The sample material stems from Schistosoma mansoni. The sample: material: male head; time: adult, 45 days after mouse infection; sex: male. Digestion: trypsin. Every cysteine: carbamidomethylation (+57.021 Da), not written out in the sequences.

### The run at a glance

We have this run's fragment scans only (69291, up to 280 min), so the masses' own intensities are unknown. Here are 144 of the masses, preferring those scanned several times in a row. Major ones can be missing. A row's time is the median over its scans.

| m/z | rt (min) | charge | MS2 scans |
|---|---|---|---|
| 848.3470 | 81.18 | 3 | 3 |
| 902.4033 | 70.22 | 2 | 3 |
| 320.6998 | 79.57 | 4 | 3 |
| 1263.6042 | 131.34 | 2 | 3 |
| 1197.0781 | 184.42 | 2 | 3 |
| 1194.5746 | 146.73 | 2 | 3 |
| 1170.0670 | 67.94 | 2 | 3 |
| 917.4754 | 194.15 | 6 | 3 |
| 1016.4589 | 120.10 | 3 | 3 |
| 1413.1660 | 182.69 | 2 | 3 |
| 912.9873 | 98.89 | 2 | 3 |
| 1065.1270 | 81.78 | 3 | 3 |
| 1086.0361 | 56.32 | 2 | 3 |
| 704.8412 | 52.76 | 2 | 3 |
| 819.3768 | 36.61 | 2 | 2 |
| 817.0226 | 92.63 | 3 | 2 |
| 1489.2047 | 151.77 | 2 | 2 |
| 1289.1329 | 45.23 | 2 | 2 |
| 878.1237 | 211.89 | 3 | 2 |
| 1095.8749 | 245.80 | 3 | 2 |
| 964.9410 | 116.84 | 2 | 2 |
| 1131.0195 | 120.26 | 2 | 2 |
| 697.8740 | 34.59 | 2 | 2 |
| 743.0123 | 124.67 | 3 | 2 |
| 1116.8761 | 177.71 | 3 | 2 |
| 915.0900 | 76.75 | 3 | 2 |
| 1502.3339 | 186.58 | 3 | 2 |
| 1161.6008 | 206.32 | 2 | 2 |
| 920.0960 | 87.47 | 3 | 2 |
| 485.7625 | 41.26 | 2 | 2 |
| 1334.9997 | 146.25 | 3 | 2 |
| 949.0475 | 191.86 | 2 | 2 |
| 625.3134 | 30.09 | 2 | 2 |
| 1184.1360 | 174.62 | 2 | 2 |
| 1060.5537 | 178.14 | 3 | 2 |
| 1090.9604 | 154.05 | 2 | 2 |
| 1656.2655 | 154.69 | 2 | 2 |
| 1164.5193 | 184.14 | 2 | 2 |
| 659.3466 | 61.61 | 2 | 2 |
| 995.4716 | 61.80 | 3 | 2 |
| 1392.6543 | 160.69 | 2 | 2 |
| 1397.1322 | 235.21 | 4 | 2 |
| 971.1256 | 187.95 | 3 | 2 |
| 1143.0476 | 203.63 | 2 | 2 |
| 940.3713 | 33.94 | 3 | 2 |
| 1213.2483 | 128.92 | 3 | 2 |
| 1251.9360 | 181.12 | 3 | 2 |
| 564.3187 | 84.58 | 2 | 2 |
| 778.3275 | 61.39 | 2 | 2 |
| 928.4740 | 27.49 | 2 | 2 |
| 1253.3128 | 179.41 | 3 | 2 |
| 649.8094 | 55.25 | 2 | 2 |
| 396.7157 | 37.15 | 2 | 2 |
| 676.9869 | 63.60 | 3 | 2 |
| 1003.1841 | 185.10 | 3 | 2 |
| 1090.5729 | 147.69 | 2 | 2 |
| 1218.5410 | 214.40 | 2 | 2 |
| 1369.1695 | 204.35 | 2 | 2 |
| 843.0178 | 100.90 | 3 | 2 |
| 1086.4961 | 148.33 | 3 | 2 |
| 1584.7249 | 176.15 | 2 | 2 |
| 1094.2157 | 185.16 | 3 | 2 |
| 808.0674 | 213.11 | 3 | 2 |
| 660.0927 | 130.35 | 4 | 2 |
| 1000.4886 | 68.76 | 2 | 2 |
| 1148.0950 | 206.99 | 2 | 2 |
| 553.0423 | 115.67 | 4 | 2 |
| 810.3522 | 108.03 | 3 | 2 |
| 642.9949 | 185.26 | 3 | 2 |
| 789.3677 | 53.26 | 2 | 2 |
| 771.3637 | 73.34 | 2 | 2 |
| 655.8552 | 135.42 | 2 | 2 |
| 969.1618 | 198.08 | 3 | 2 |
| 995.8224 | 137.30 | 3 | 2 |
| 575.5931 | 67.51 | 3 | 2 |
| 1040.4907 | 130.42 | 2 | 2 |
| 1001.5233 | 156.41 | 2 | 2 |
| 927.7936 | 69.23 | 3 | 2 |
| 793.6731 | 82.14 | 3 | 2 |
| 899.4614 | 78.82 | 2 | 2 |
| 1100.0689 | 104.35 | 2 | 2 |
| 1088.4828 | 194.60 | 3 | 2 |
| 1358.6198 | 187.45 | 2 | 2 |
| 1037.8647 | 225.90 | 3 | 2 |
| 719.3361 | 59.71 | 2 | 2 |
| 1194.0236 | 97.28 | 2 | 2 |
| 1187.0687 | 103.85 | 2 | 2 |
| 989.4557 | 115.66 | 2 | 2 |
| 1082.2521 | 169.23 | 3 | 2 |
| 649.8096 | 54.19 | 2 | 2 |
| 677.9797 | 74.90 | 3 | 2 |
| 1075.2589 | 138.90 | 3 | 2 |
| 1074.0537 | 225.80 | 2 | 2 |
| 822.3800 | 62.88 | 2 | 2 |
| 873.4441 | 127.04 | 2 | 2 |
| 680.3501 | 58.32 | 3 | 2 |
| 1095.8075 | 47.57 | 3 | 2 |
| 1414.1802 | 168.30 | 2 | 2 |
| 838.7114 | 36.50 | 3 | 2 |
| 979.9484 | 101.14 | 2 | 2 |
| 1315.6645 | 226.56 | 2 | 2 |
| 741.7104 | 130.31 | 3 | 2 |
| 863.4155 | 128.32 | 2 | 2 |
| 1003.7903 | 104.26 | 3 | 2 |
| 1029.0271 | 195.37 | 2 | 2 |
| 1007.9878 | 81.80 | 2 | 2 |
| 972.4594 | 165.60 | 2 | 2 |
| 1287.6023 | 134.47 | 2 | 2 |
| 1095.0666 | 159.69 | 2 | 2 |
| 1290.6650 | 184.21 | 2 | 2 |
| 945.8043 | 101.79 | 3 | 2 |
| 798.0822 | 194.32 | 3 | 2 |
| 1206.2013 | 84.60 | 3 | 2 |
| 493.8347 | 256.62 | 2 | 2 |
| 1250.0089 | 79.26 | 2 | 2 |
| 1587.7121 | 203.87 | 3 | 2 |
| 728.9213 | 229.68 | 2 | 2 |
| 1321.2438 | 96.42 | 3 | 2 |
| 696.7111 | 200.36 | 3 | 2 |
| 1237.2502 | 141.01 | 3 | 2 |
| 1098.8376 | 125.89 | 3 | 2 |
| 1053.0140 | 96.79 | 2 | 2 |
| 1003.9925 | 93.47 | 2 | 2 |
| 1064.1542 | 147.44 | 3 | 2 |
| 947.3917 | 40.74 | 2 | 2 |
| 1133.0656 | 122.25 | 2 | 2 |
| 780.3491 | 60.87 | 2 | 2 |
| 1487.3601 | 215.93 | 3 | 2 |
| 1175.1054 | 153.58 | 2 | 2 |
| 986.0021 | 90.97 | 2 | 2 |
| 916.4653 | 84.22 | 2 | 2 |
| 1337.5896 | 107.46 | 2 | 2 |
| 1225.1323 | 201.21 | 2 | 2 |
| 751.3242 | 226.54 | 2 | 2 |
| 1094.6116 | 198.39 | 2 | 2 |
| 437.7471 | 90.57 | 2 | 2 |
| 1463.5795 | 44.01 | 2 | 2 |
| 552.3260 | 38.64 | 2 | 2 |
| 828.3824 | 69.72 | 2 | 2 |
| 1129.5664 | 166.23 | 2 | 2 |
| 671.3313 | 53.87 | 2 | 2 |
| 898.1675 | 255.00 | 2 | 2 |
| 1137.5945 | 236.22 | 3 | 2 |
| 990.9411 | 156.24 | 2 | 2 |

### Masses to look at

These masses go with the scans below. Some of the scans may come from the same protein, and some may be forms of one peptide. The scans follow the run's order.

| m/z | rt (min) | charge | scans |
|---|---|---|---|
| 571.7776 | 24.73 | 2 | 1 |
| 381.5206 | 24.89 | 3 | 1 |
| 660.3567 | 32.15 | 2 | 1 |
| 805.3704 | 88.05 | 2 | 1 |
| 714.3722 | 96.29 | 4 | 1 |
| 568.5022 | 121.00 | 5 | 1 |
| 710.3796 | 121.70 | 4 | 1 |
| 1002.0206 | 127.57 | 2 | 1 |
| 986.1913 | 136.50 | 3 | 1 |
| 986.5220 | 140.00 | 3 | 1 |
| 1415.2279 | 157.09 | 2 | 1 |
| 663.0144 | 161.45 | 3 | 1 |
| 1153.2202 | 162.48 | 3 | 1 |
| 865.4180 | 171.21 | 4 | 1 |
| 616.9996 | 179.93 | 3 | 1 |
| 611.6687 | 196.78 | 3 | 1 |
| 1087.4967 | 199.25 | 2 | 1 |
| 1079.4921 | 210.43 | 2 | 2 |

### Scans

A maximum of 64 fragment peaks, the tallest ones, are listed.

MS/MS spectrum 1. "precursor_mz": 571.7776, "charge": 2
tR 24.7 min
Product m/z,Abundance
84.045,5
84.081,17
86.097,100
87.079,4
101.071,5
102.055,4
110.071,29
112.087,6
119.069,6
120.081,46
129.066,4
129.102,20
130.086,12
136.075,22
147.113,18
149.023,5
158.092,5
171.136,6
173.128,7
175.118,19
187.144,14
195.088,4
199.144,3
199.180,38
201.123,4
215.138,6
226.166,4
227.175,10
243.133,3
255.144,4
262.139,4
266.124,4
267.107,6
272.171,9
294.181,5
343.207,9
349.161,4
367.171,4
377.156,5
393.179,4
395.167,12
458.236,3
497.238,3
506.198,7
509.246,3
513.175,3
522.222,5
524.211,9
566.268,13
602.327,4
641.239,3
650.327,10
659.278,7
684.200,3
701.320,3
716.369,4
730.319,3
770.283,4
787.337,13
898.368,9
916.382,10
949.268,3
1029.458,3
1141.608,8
Candidate: LLEGAHEMDK
Posterior probability: 99%
Explained peaks:
86.097 immonium L/I
199.180 a2
110.071 immonium H
129.102 y1-H2O
147.113 y1
84.081 immonium K-NH3
787.337 y7
395.167 int EGAH
130.086 y1-NH3
916.382 y8
227.175 b2
898.368 y8-H2O
659.278 y5
215.138 int LE-CO
267.107 int HE
101.071 int GA-CO
84.045 immonium E-H2O
522.222 y4
262.139 y2
266.124 int GAH
129.066 int GA
102.055 immonium E
393.179 y3
513.175 int HEMD
243.133 int LE
1029.458 y9
730.319 y6

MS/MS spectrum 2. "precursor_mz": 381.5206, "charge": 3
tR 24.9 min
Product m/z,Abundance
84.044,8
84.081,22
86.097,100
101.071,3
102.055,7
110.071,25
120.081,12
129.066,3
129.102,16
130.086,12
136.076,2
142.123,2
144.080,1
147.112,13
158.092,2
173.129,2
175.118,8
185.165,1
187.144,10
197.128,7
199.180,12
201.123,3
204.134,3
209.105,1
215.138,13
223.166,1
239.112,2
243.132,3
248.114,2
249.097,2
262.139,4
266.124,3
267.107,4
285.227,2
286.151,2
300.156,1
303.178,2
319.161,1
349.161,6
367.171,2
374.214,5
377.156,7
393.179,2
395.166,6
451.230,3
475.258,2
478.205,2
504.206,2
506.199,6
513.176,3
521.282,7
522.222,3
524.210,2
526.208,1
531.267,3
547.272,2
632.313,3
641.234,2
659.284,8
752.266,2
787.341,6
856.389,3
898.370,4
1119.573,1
Same neutral mass as scan 1, in a different charge state and at about the same time. The peaks in common include that scan's y1, y2, y3, y4, y5 and y7.
Candidate: LLEGAHEMDK
Posterior probability: 99%
Explained peaks:
86.097 immonium L/I
110.071 immonium H
84.081 immonium K-NH3
129.102 y1-H2O
147.112 y1
215.138 int LE-CO
130.086 y1-NH3
199.180 a2
84.044 immonium E-H2O
659.284 y5
102.055 immonium E
395.166 int EGAH
787.341 y7
267.107 int HE
262.139 y2
898.370 y8-H2O
522.222 y4
101.071 int GA-CO
266.124 int GAH
513.176 int HEMD
129.066 int GA
243.132 int LE
504.206 y4-H2O
393.179 y3
239.112 int HE-CO
249.097 int HE-H2O
300.156 int LEG

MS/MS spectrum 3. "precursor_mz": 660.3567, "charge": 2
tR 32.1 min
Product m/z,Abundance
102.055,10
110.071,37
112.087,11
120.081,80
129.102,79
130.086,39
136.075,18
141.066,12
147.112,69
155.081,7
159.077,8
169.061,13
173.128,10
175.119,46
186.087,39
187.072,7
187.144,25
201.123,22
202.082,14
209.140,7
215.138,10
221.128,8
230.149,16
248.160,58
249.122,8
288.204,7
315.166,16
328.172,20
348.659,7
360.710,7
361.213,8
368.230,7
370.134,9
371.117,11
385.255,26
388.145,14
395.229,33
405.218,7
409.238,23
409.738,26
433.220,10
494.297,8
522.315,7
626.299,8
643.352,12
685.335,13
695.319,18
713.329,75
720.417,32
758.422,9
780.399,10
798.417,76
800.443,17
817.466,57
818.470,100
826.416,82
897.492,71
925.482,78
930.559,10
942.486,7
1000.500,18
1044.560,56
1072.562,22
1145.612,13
Candidate: GNRPSNSIVFTK
Posterior probability: 99%
Explained peaks:
826.416 b8
120.081 immonium F
129.102 y1-H2O
925.482 b9
798.417 a8
713.329 b7
897.492 a9
147.112 y1
248.160 y2
130.086 y1-NH3
395.229 y3
328.172 b3
695.319 b7-H2O
315.166 int NSI
230.149 y2-H2O
685.335 a7
112.087 immonium R-NH3
494.297 y4
626.299 b6
348.659 b7-NH3(2+)

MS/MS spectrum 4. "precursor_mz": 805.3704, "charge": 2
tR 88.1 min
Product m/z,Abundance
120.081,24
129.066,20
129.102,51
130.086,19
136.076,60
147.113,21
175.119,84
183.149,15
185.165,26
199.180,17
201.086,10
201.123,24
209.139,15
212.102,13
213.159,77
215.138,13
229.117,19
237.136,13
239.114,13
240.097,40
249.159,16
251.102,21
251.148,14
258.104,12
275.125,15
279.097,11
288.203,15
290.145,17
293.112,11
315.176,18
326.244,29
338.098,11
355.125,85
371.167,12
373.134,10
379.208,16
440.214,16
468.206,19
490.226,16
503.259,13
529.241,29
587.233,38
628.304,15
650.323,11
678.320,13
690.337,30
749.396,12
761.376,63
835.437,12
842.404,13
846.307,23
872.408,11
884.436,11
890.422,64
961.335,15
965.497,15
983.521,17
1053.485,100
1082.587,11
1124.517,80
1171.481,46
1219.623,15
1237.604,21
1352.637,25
Candidate: EQDLAYEASLAEDR
Posterior probability: 99%
Explained peaks:
1053.485 y9
355.125 b3-H2O
175.119 y1
1124.517 y10
890.422 y8
761.376 y7
136.076 immonium Y
240.097 b2-H2O
690.337 y6
1352.637 y12
201.123 int SL
1237.604 y11
229.117 int DL
468.206 b4-H2O
290.145 y2
490.226 y4
258.104 b2
293.112 int YE
872.408 y8-H2O
201.086 int EA
373.134 b3
Likely co-fragmented peptide: DYIHVVDLAEAHTK [z=2] - y1 147.113, b2 279.097, b4 529.241, b5 628.304, b7 842.404, y10 1082.587

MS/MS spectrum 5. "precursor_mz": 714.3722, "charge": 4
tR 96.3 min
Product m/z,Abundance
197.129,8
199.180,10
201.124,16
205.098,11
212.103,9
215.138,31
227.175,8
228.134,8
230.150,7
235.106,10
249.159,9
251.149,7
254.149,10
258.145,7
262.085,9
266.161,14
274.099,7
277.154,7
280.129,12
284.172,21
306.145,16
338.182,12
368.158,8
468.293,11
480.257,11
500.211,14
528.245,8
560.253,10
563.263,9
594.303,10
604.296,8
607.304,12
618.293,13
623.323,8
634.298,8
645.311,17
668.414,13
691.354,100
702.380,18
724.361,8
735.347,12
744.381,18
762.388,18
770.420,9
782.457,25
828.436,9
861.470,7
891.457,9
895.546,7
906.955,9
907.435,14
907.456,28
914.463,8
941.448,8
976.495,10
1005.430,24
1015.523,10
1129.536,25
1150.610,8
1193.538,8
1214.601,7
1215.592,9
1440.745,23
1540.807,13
Candidate: TKEEVHKELFAAGVTGDM[+15.9949]LNSLALHK
Posterior probability: 90%
Explained peaks:
782.457 y7
1440.745 b13
284.172 y2
266.161 y2-H2O
668.414 y6
468.293 y4
906.955 b17(2+)
770.420 b14(2+)
724.361 b6
895.546 y8
230.150 b2
1214.601 y11

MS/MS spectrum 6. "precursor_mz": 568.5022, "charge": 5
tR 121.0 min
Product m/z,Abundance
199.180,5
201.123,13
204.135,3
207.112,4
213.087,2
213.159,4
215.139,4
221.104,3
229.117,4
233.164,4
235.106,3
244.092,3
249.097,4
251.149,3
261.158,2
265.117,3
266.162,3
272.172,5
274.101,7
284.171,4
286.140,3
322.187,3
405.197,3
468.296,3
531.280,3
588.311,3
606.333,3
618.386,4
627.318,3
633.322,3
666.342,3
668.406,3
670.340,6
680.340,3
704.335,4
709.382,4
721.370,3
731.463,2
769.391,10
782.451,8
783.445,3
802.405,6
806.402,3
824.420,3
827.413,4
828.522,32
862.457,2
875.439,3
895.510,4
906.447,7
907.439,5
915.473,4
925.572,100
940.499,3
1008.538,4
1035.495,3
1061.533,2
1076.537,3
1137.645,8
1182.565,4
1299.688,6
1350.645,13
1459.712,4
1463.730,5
Against scan 5, this peptide measures about 15.99 Da lighter. Recurring here: that scan's y2, y4, y6 and y7.
Candidate: TKEEVHKELFAAGVTGDMLNSLALHK
Posterior probability: 60%
Close rivals: something else (40%)
Explained peaks:
782.451 y7
1299.688 y12
284.171 y2
468.296 y4
266.162 y2-H2O
668.406 y6

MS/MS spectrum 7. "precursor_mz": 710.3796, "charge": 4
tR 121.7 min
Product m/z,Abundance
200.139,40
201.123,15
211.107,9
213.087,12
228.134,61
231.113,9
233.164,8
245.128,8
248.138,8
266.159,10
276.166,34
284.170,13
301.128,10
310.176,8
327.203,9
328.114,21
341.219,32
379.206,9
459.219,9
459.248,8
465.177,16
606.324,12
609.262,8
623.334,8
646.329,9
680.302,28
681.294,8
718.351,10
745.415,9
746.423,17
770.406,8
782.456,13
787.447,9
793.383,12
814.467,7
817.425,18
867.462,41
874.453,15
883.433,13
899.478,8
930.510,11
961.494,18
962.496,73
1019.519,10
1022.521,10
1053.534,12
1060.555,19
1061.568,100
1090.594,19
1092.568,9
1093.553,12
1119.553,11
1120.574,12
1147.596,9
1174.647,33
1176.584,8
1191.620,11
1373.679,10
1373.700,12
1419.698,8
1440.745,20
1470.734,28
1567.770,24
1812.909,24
Compared with scan 5, the neutral mass is about 15.97 Da lighter. Recurring here: scan 5's b13, b14(2+), y2 and y7.
Candidate: TKEEVHKELFAAGVTGDMLNSLALHK
Posterior probability: 60%
Close rivals: something else (40%)
Explained peaks:
1812.909 b17
1440.745 b13
284.170 y2
782.456 y7
1120.574 b21-H2O(2+)
266.159 y2-H2O
770.406 b14(2+)

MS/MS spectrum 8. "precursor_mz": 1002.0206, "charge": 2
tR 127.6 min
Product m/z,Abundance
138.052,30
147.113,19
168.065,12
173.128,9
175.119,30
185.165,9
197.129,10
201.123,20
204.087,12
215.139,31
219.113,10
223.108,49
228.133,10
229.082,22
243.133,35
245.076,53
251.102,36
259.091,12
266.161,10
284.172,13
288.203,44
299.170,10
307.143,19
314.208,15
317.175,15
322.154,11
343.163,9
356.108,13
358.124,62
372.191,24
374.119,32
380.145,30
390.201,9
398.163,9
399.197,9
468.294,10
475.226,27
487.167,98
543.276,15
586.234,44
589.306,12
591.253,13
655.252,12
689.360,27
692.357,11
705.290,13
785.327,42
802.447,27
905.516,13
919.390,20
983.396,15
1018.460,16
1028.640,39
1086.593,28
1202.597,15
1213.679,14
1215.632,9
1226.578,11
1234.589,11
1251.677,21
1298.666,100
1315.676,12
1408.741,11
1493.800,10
Against scan 5, the neutral mass is about 851.43 Da lighter. Shared peaks include scan 5's y2 and y4. Shifted by that mass: that scan's b13 to 589.306 (b6 here).
Candidate: ELFAAGVTGDM[+15.9949]LNSLALHK
Posterior probability: 90%
Explained peaks:
1298.666 y12-NH3
243.133 b2
215.139 a2
372.191 b3-H2O
1251.677 y12-CH4SO
147.113 y1
284.172 y2
589.306 b6
1315.676 y12
266.161 y2-H2O
468.294 y4
390.201 b3

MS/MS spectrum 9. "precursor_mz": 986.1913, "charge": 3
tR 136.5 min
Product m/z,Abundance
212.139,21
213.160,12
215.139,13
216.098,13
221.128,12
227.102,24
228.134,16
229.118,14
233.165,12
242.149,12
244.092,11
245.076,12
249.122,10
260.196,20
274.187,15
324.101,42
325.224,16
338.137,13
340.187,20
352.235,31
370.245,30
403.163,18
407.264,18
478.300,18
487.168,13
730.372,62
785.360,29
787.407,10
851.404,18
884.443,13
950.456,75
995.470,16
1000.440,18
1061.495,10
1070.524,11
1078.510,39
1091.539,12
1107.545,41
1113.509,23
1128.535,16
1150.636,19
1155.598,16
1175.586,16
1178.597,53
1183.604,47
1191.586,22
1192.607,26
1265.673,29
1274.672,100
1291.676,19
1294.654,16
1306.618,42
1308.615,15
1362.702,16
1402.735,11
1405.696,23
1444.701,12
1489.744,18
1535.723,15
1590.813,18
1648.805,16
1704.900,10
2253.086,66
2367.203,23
Candidate: KIQPELTTNEVITSHDSSTNGLIAFIK
Posterior probability: 90%
Explained peaks:
2253.086 b21
1183.604 b22(2+)
352.235 b3-H2O
370.245 b3
1265.673 y12
340.187 int PEL
260.196 y2
1150.636 y11
478.300 y4
1590.813 y15
1489.744 y14
407.264 y3
1402.735 y13
787.407 y15-NH3(2+)

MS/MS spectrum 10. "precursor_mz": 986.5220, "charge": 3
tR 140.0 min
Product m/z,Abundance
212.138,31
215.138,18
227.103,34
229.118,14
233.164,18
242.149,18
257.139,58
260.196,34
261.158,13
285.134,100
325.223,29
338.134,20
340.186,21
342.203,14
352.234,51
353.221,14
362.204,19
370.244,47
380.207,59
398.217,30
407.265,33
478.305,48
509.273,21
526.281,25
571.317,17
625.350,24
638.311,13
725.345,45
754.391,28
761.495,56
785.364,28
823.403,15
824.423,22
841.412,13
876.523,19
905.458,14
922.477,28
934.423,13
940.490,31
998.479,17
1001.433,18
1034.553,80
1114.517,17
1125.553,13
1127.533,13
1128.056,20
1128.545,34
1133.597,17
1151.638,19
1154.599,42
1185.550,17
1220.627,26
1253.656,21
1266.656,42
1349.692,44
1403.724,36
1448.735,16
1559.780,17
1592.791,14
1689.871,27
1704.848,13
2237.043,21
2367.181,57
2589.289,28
Compared with scan 9, this peptide measures about 0.99 Da heavier. The peaks in common include that scan's b3, y2, y3 and y4. Shifted by that mass: scan 9's y11 to 1151.638, y12 to 1266.656, y13 to 1403.724.
Candidate: KIQPELTTNEVITSHDSSTN[+0.9840]GLIAFIK
Posterior probability: 98%
Explained peaks:
2367.181 b22
761.495 y7
352.234 b3-H2O
478.305 y4
370.244 b3
1349.692 b25(2+)
1154.599 b10
1266.656 y12
1403.724 y13
260.196 y2
407.265 y3
1253.656 b11
340.186 int PEL
2237.043 b21-NH3
876.523 y8
1151.638 y11
353.221 b3-NH3
342.203 int EVI
1127.533 b21(2+)
1704.848 y16

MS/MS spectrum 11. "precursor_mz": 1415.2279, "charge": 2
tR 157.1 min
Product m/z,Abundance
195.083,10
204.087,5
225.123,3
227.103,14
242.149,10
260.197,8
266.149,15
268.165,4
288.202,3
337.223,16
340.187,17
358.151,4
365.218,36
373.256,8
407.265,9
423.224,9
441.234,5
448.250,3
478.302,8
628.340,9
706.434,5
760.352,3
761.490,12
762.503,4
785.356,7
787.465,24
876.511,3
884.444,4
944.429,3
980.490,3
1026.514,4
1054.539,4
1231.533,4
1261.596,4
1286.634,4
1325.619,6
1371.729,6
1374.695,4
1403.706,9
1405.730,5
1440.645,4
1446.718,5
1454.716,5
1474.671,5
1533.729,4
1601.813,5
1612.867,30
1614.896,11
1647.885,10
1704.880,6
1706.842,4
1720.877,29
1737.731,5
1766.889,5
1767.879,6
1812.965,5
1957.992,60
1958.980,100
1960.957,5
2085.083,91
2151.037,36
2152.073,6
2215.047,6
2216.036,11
Compared with scan 10, the neutral mass is about 128.10 Da lighter. Recurring here: that scan's y2, y3, y4, y7, y8, y13 and y16. Moved by the same mass: that scan's b3 to 242.149 (b2 here), b10 to 1026.514 (b9 here).
Candidate: IQPELTTNEVITSHDSSTN[+0.9840]GLIAFIK
Posterior probability: 85%
Close rivals: something else (15%)
Explained peaks:
761.490 y7
242.149 b2
1403.706 y13
407.265 y3
478.302 y4
260.197 y2
1704.880 y16
1026.514 b9
876.511 y8
225.123 b2-NH3

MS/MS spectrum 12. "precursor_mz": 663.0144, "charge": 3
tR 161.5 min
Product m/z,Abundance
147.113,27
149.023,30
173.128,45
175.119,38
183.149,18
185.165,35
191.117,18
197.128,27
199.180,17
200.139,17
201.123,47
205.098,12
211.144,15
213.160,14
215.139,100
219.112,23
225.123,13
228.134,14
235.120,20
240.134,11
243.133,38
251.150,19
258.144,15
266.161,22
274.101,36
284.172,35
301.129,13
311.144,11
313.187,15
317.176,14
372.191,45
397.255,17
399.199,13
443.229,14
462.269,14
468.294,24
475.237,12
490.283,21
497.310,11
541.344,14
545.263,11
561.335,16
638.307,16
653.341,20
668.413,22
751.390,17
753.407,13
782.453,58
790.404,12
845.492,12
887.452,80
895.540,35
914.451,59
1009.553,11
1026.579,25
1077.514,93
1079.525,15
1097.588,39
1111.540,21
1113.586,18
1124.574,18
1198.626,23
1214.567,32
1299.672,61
Against scan 8, this peptide measures about 16.01 Da lighter. Recurring here: scan 8's b2, y1, y2 and y4. Shifted by that mass: scan 8's y12 to 1299.672.
Candidate: ELFAAGVTGDMLNSLALHK
Posterior probability: 99%
Explained peaks:
215.139 a2
1299.672 y12
782.453 y7
372.191 b3-H2O
243.133 b2
274.101 int TGD
284.172 y2
895.540 y8
147.113 y1
1026.579 y9
468.294 y4
1198.626 y11
668.413 y6
266.161 y2-H2O
1124.574 y10-NH3
397.255 y3
258.144 int GVT
228.134 int AGV
443.229 b4-H2O
225.123 b2-H2O
1009.553 y9-NH3
240.134 int GVT-H2O

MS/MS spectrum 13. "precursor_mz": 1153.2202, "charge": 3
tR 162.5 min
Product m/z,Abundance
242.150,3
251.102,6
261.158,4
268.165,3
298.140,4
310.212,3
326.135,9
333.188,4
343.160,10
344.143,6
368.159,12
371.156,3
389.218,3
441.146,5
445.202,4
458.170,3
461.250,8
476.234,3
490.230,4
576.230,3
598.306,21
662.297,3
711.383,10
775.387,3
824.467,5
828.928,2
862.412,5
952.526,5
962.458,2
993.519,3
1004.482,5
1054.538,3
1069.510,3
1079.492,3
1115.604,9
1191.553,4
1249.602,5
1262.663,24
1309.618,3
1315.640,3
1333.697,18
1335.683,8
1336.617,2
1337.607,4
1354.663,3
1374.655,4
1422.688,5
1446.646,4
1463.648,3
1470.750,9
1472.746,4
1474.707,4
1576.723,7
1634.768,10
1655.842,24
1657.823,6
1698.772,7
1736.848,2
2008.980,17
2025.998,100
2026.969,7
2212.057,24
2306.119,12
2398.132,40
Candidate: EVDYSTGPIVWGEPGTNGQHAFYQLIHQGTR
Posterior probability: 90%
Explained peaks:
1655.842 y14
1262.663 y10
598.306 y5
1333.697 y11
343.160 int STGP
711.383 y6
326.135 b3-H2O
1470.750 y12
1115.604 y9
461.250 y4
344.143 b3
824.467 y7
1004.482 y18-NH3(2+)
952.526 y8
333.188 y3
576.230 b5-H2O
310.212 int PIV
268.165 int GPI
962.458 b9

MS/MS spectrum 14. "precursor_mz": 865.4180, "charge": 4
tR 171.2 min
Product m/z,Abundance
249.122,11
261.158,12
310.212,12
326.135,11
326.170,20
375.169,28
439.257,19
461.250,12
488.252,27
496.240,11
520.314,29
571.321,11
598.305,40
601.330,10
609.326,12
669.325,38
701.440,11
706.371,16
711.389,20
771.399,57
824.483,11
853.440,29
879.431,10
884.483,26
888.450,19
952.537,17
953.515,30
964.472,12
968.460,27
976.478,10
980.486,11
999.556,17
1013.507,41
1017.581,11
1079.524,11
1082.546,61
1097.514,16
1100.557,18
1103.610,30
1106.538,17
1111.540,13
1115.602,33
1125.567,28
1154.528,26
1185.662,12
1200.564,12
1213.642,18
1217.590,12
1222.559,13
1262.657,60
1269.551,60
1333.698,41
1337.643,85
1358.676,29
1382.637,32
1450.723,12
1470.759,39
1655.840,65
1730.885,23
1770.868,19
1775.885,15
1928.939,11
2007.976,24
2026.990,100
Against scan 13, this peptide measures about 1.00 Da heavier. Shared peaks include that scan's y6, y7, y8, y9, y10, y11, y12 and y14.
Candidate: EVDYSTGPIVWGEPGTN[+0.9840]GQHAFYQLIHQGTR
Posterior probability: 85%
Close rivals: something else (15%)
Explained peaks:
1655.840 y14
1262.657 y10
1333.698 y11
1013.507 y18(2+)
598.305 y5
1470.759 y12
1115.602 y9
2007.976 y18-H2O
711.389 y6
1770.868 y15
1106.538 y20(2+)
952.537 y8
1097.514 y20-H2O(2+)
461.250 y4
310.212 int PIV
326.135 b3-H2O
824.483 y7
1928.939 y17

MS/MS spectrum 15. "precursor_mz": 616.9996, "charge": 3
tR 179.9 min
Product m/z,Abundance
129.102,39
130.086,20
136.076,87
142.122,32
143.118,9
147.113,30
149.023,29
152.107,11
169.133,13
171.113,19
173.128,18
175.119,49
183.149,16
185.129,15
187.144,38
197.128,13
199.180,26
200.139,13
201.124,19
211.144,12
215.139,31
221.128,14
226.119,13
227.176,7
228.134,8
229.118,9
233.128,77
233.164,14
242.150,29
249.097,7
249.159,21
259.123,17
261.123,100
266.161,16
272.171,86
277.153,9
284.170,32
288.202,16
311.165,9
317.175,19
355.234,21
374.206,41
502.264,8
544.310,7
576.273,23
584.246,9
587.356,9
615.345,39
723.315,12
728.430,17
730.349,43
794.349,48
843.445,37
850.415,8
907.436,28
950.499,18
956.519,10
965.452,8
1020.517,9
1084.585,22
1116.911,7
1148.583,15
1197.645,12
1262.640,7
Candidate: LTPYILGALIAM[+15.9949]YEHK
Posterior probability: 99%
Explained peaks:
136.076 immonium Y
794.349 y6
730.349 y6-CH4SO
374.206 int PYI
129.102 y1-H2O
187.144 a2
284.170 y2
215.139 b2
147.113 y1
242.150 int LGA
907.436 y7
576.273 y4
355.234 int ILGA
130.086 y1-NH3
266.161 y2-H2O
1148.583 y10
197.128 b2-H2O
723.315 y5
956.519 y8-CH4SO
1020.517 y8
544.310 int PYILG

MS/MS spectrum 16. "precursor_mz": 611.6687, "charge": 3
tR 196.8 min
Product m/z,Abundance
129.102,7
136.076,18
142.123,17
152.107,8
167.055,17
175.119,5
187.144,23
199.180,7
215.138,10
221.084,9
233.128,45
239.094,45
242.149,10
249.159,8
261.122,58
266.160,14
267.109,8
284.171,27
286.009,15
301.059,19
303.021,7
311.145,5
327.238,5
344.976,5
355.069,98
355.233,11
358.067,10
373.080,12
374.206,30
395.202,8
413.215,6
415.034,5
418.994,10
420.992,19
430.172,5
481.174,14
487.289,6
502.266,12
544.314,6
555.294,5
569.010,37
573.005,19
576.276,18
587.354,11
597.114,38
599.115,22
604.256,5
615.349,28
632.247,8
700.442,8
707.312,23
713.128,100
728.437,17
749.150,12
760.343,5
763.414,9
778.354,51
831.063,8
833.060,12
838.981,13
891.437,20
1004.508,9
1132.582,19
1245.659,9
Relative to scan 15, this peptide measures about 15.99 Da lighter. Shared peaks include scan 15's b2, y2 and y4. Shifted by that mass: scan 15's y5 to 707.312, y6 to 778.354, y7 to 891.437, y10 to 1132.582.
Candidate: LTPYILGALIAMYEHK
Posterior probability: 99%
Explained peaks:
778.354 y6
374.206 int PYI
615.349 int PYILGA
284.171 y2
707.312 y5
187.144 a2
891.437 y7
1132.582 y10
576.276 y4
136.076 immonium Y
266.160 y2-H2O
355.233 int ILGA
242.149 int LGA
215.138 b2
1245.659 y11
395.202 y3-H2O
129.102 y1-H2O
487.289 int PYIL
413.215 y3
544.314 int PYILG
760.343 y6-H2O
430.172 int YEH

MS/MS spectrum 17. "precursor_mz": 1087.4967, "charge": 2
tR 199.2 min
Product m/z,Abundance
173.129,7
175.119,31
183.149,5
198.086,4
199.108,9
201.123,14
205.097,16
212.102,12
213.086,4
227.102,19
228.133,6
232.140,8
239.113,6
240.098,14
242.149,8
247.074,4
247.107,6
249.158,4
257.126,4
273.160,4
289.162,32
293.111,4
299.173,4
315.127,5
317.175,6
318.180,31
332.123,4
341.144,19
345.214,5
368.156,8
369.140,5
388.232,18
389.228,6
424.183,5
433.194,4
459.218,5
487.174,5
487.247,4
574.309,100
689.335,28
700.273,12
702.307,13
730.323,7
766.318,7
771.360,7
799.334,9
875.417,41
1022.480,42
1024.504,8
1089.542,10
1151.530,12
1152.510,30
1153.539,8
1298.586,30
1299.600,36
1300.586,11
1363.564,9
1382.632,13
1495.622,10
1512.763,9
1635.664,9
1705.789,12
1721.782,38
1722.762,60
Candidate: FGIAPENM[+15.9949]FEFWDWVGGR
Posterior probability: 99%
Explained peaks:
574.309 y5
1722.762 b14-CH4SO
1022.480 y8
875.417 y7
1299.600 y10 M+1
289.162 y3
318.180 b3
175.119 y1
1298.586 y10
1152.510 b10
689.335 y6
227.102 int PE
341.144 int PEN
388.232 y4
205.097 b2
1151.530 y9
199.108 int PE-CO
242.149 int GIA
232.140 y2
424.183 int FEF

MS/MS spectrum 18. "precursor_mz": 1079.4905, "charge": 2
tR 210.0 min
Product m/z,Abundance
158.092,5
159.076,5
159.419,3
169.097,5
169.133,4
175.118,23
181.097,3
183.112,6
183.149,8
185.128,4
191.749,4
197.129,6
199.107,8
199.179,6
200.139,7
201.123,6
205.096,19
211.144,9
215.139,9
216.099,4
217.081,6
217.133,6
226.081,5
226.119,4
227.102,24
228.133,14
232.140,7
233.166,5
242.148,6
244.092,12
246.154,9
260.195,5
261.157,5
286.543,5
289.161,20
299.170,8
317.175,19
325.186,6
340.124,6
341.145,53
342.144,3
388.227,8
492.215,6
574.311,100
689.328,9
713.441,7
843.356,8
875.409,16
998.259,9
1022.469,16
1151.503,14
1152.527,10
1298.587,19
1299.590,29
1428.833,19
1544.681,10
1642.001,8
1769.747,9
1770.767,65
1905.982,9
Against scan 17, the neutral mass is about 16.01 Da lighter. Shared peaks include scan 17's y2, y3, y4, y5, y6, y7, y8 and y10.
Candidate: FGIAPENMFEFWDWVGGR
Posterior probability: 99%
Explained peaks:
574.311 y5
1770.767 b14
341.145 int PEN
1299.590 y10 M+1
227.102 int PE
175.118 y1
289.161 y3
205.096 b2
1298.587 y10
875.409 y7
1022.469 y8
1151.503 y9
244.092 int EN
1769.747 y14
689.328 y6
388.227 y4
199.107 int PE-CO
843.356 b8-NH3
232.140 y2
242.148 int GIA
226.081 int EN-H2O
158.092 y1-NH3
169.097 int AP
185.128 int IA
216.099 int EN-CO

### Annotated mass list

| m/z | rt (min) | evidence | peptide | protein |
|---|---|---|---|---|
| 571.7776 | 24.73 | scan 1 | LLEGAHEMDK | Glucose-6-phosphate isomerase (G4VPH5) |
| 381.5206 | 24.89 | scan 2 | LLEGAHEMDK | Glucose-6-phosphate isomerase (G4VPH5) |
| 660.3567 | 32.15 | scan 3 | GNRPSNSIVFTK | Glucose-6-phosphate isomerase (G4VPH5) |
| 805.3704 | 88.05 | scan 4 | EQDLAYEASLAEDR | Fas-associated factor-related (G4V6D7) |
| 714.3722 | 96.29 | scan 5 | TKEEVHKELFAAGVTGDM[+15.9949]LNSLALHK | Glucose-6-phosphate isomerase (G4VPH5) |
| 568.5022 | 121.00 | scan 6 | TKEEVHKELFAAGVTGDMLNSLALHK (uncertain) | Glucose-6-phosphate isomerase (G4VPH5), if the peptide is right |
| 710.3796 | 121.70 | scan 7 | TKEEVHKELFAAGVTGDMLNSLALHK (uncertain) | Glucose-6-phosphate isomerase (G4VPH5), if the peptide is right |
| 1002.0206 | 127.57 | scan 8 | ELFAAGVTGDM[+15.9949]LNSLALHK | Glucose-6-phosphate isomerase (G4VPH5) |
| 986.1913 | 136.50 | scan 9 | KIQPELTTNEVITSHDSSTNGLIAFIK | Glucose-6-phosphate isomerase (G4VPH5) |
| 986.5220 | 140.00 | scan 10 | KIQPELTTNEVITSHDSSTN[+0.9840]GLIAFIK | Glucose-6-phosphate isomerase (G4VPH5) |
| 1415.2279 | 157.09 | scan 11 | IQPELTTNEVITSHDSSTN[+0.9840]GLIAFIK | Glucose-6-phosphate isomerase (G4VPH5) |
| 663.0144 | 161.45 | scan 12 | ELFAAGVTGDMLNSLALHK | Glucose-6-phosphate isomerase (G4VPH5) |
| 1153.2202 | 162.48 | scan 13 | EVDYSTGPIVWGEPGTNGQHAFYQLIHQGTR | Glucose-6-phosphate isomerase (G4VPH5) |
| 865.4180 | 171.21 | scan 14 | EVDYSTGPIVWGEPGTN[+0.9840]GQHAFYQLIHQGTR | Glucose-6-phosphate isomerase (G4VPH5) |
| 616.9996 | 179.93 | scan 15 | LTPYILGALIAM[+15.9949]YEHK | Glucose-6-phosphate isomerase (G4VPH5) |
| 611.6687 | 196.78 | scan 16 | LTPYILGALIAMYEHK | Glucose-6-phosphate isomerase (G4VPH5) |
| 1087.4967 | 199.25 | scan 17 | FGIAPENM[+15.9949]FEFWDWVGGR | Glucose-6-phosphate isomerase (G4VPH5) |
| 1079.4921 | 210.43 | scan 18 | FGIAPENMFEFWDWVGGR | Glucose-6-phosphate isomerase (G4VPH5) |

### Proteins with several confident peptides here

- Scans 1, 2, 3, 5, 8, 9, 10, 11, 12, 13, 14, 15, 16, 17 and 18: 9 peptides of Glucose-6-phosphate isomerase (G4VPH5). These scans cover residues 247-264, 287-296, 361-391, 432-457, 461-488 and 515-541 of its 545 residues. Scans 6 and 7 may belong here too.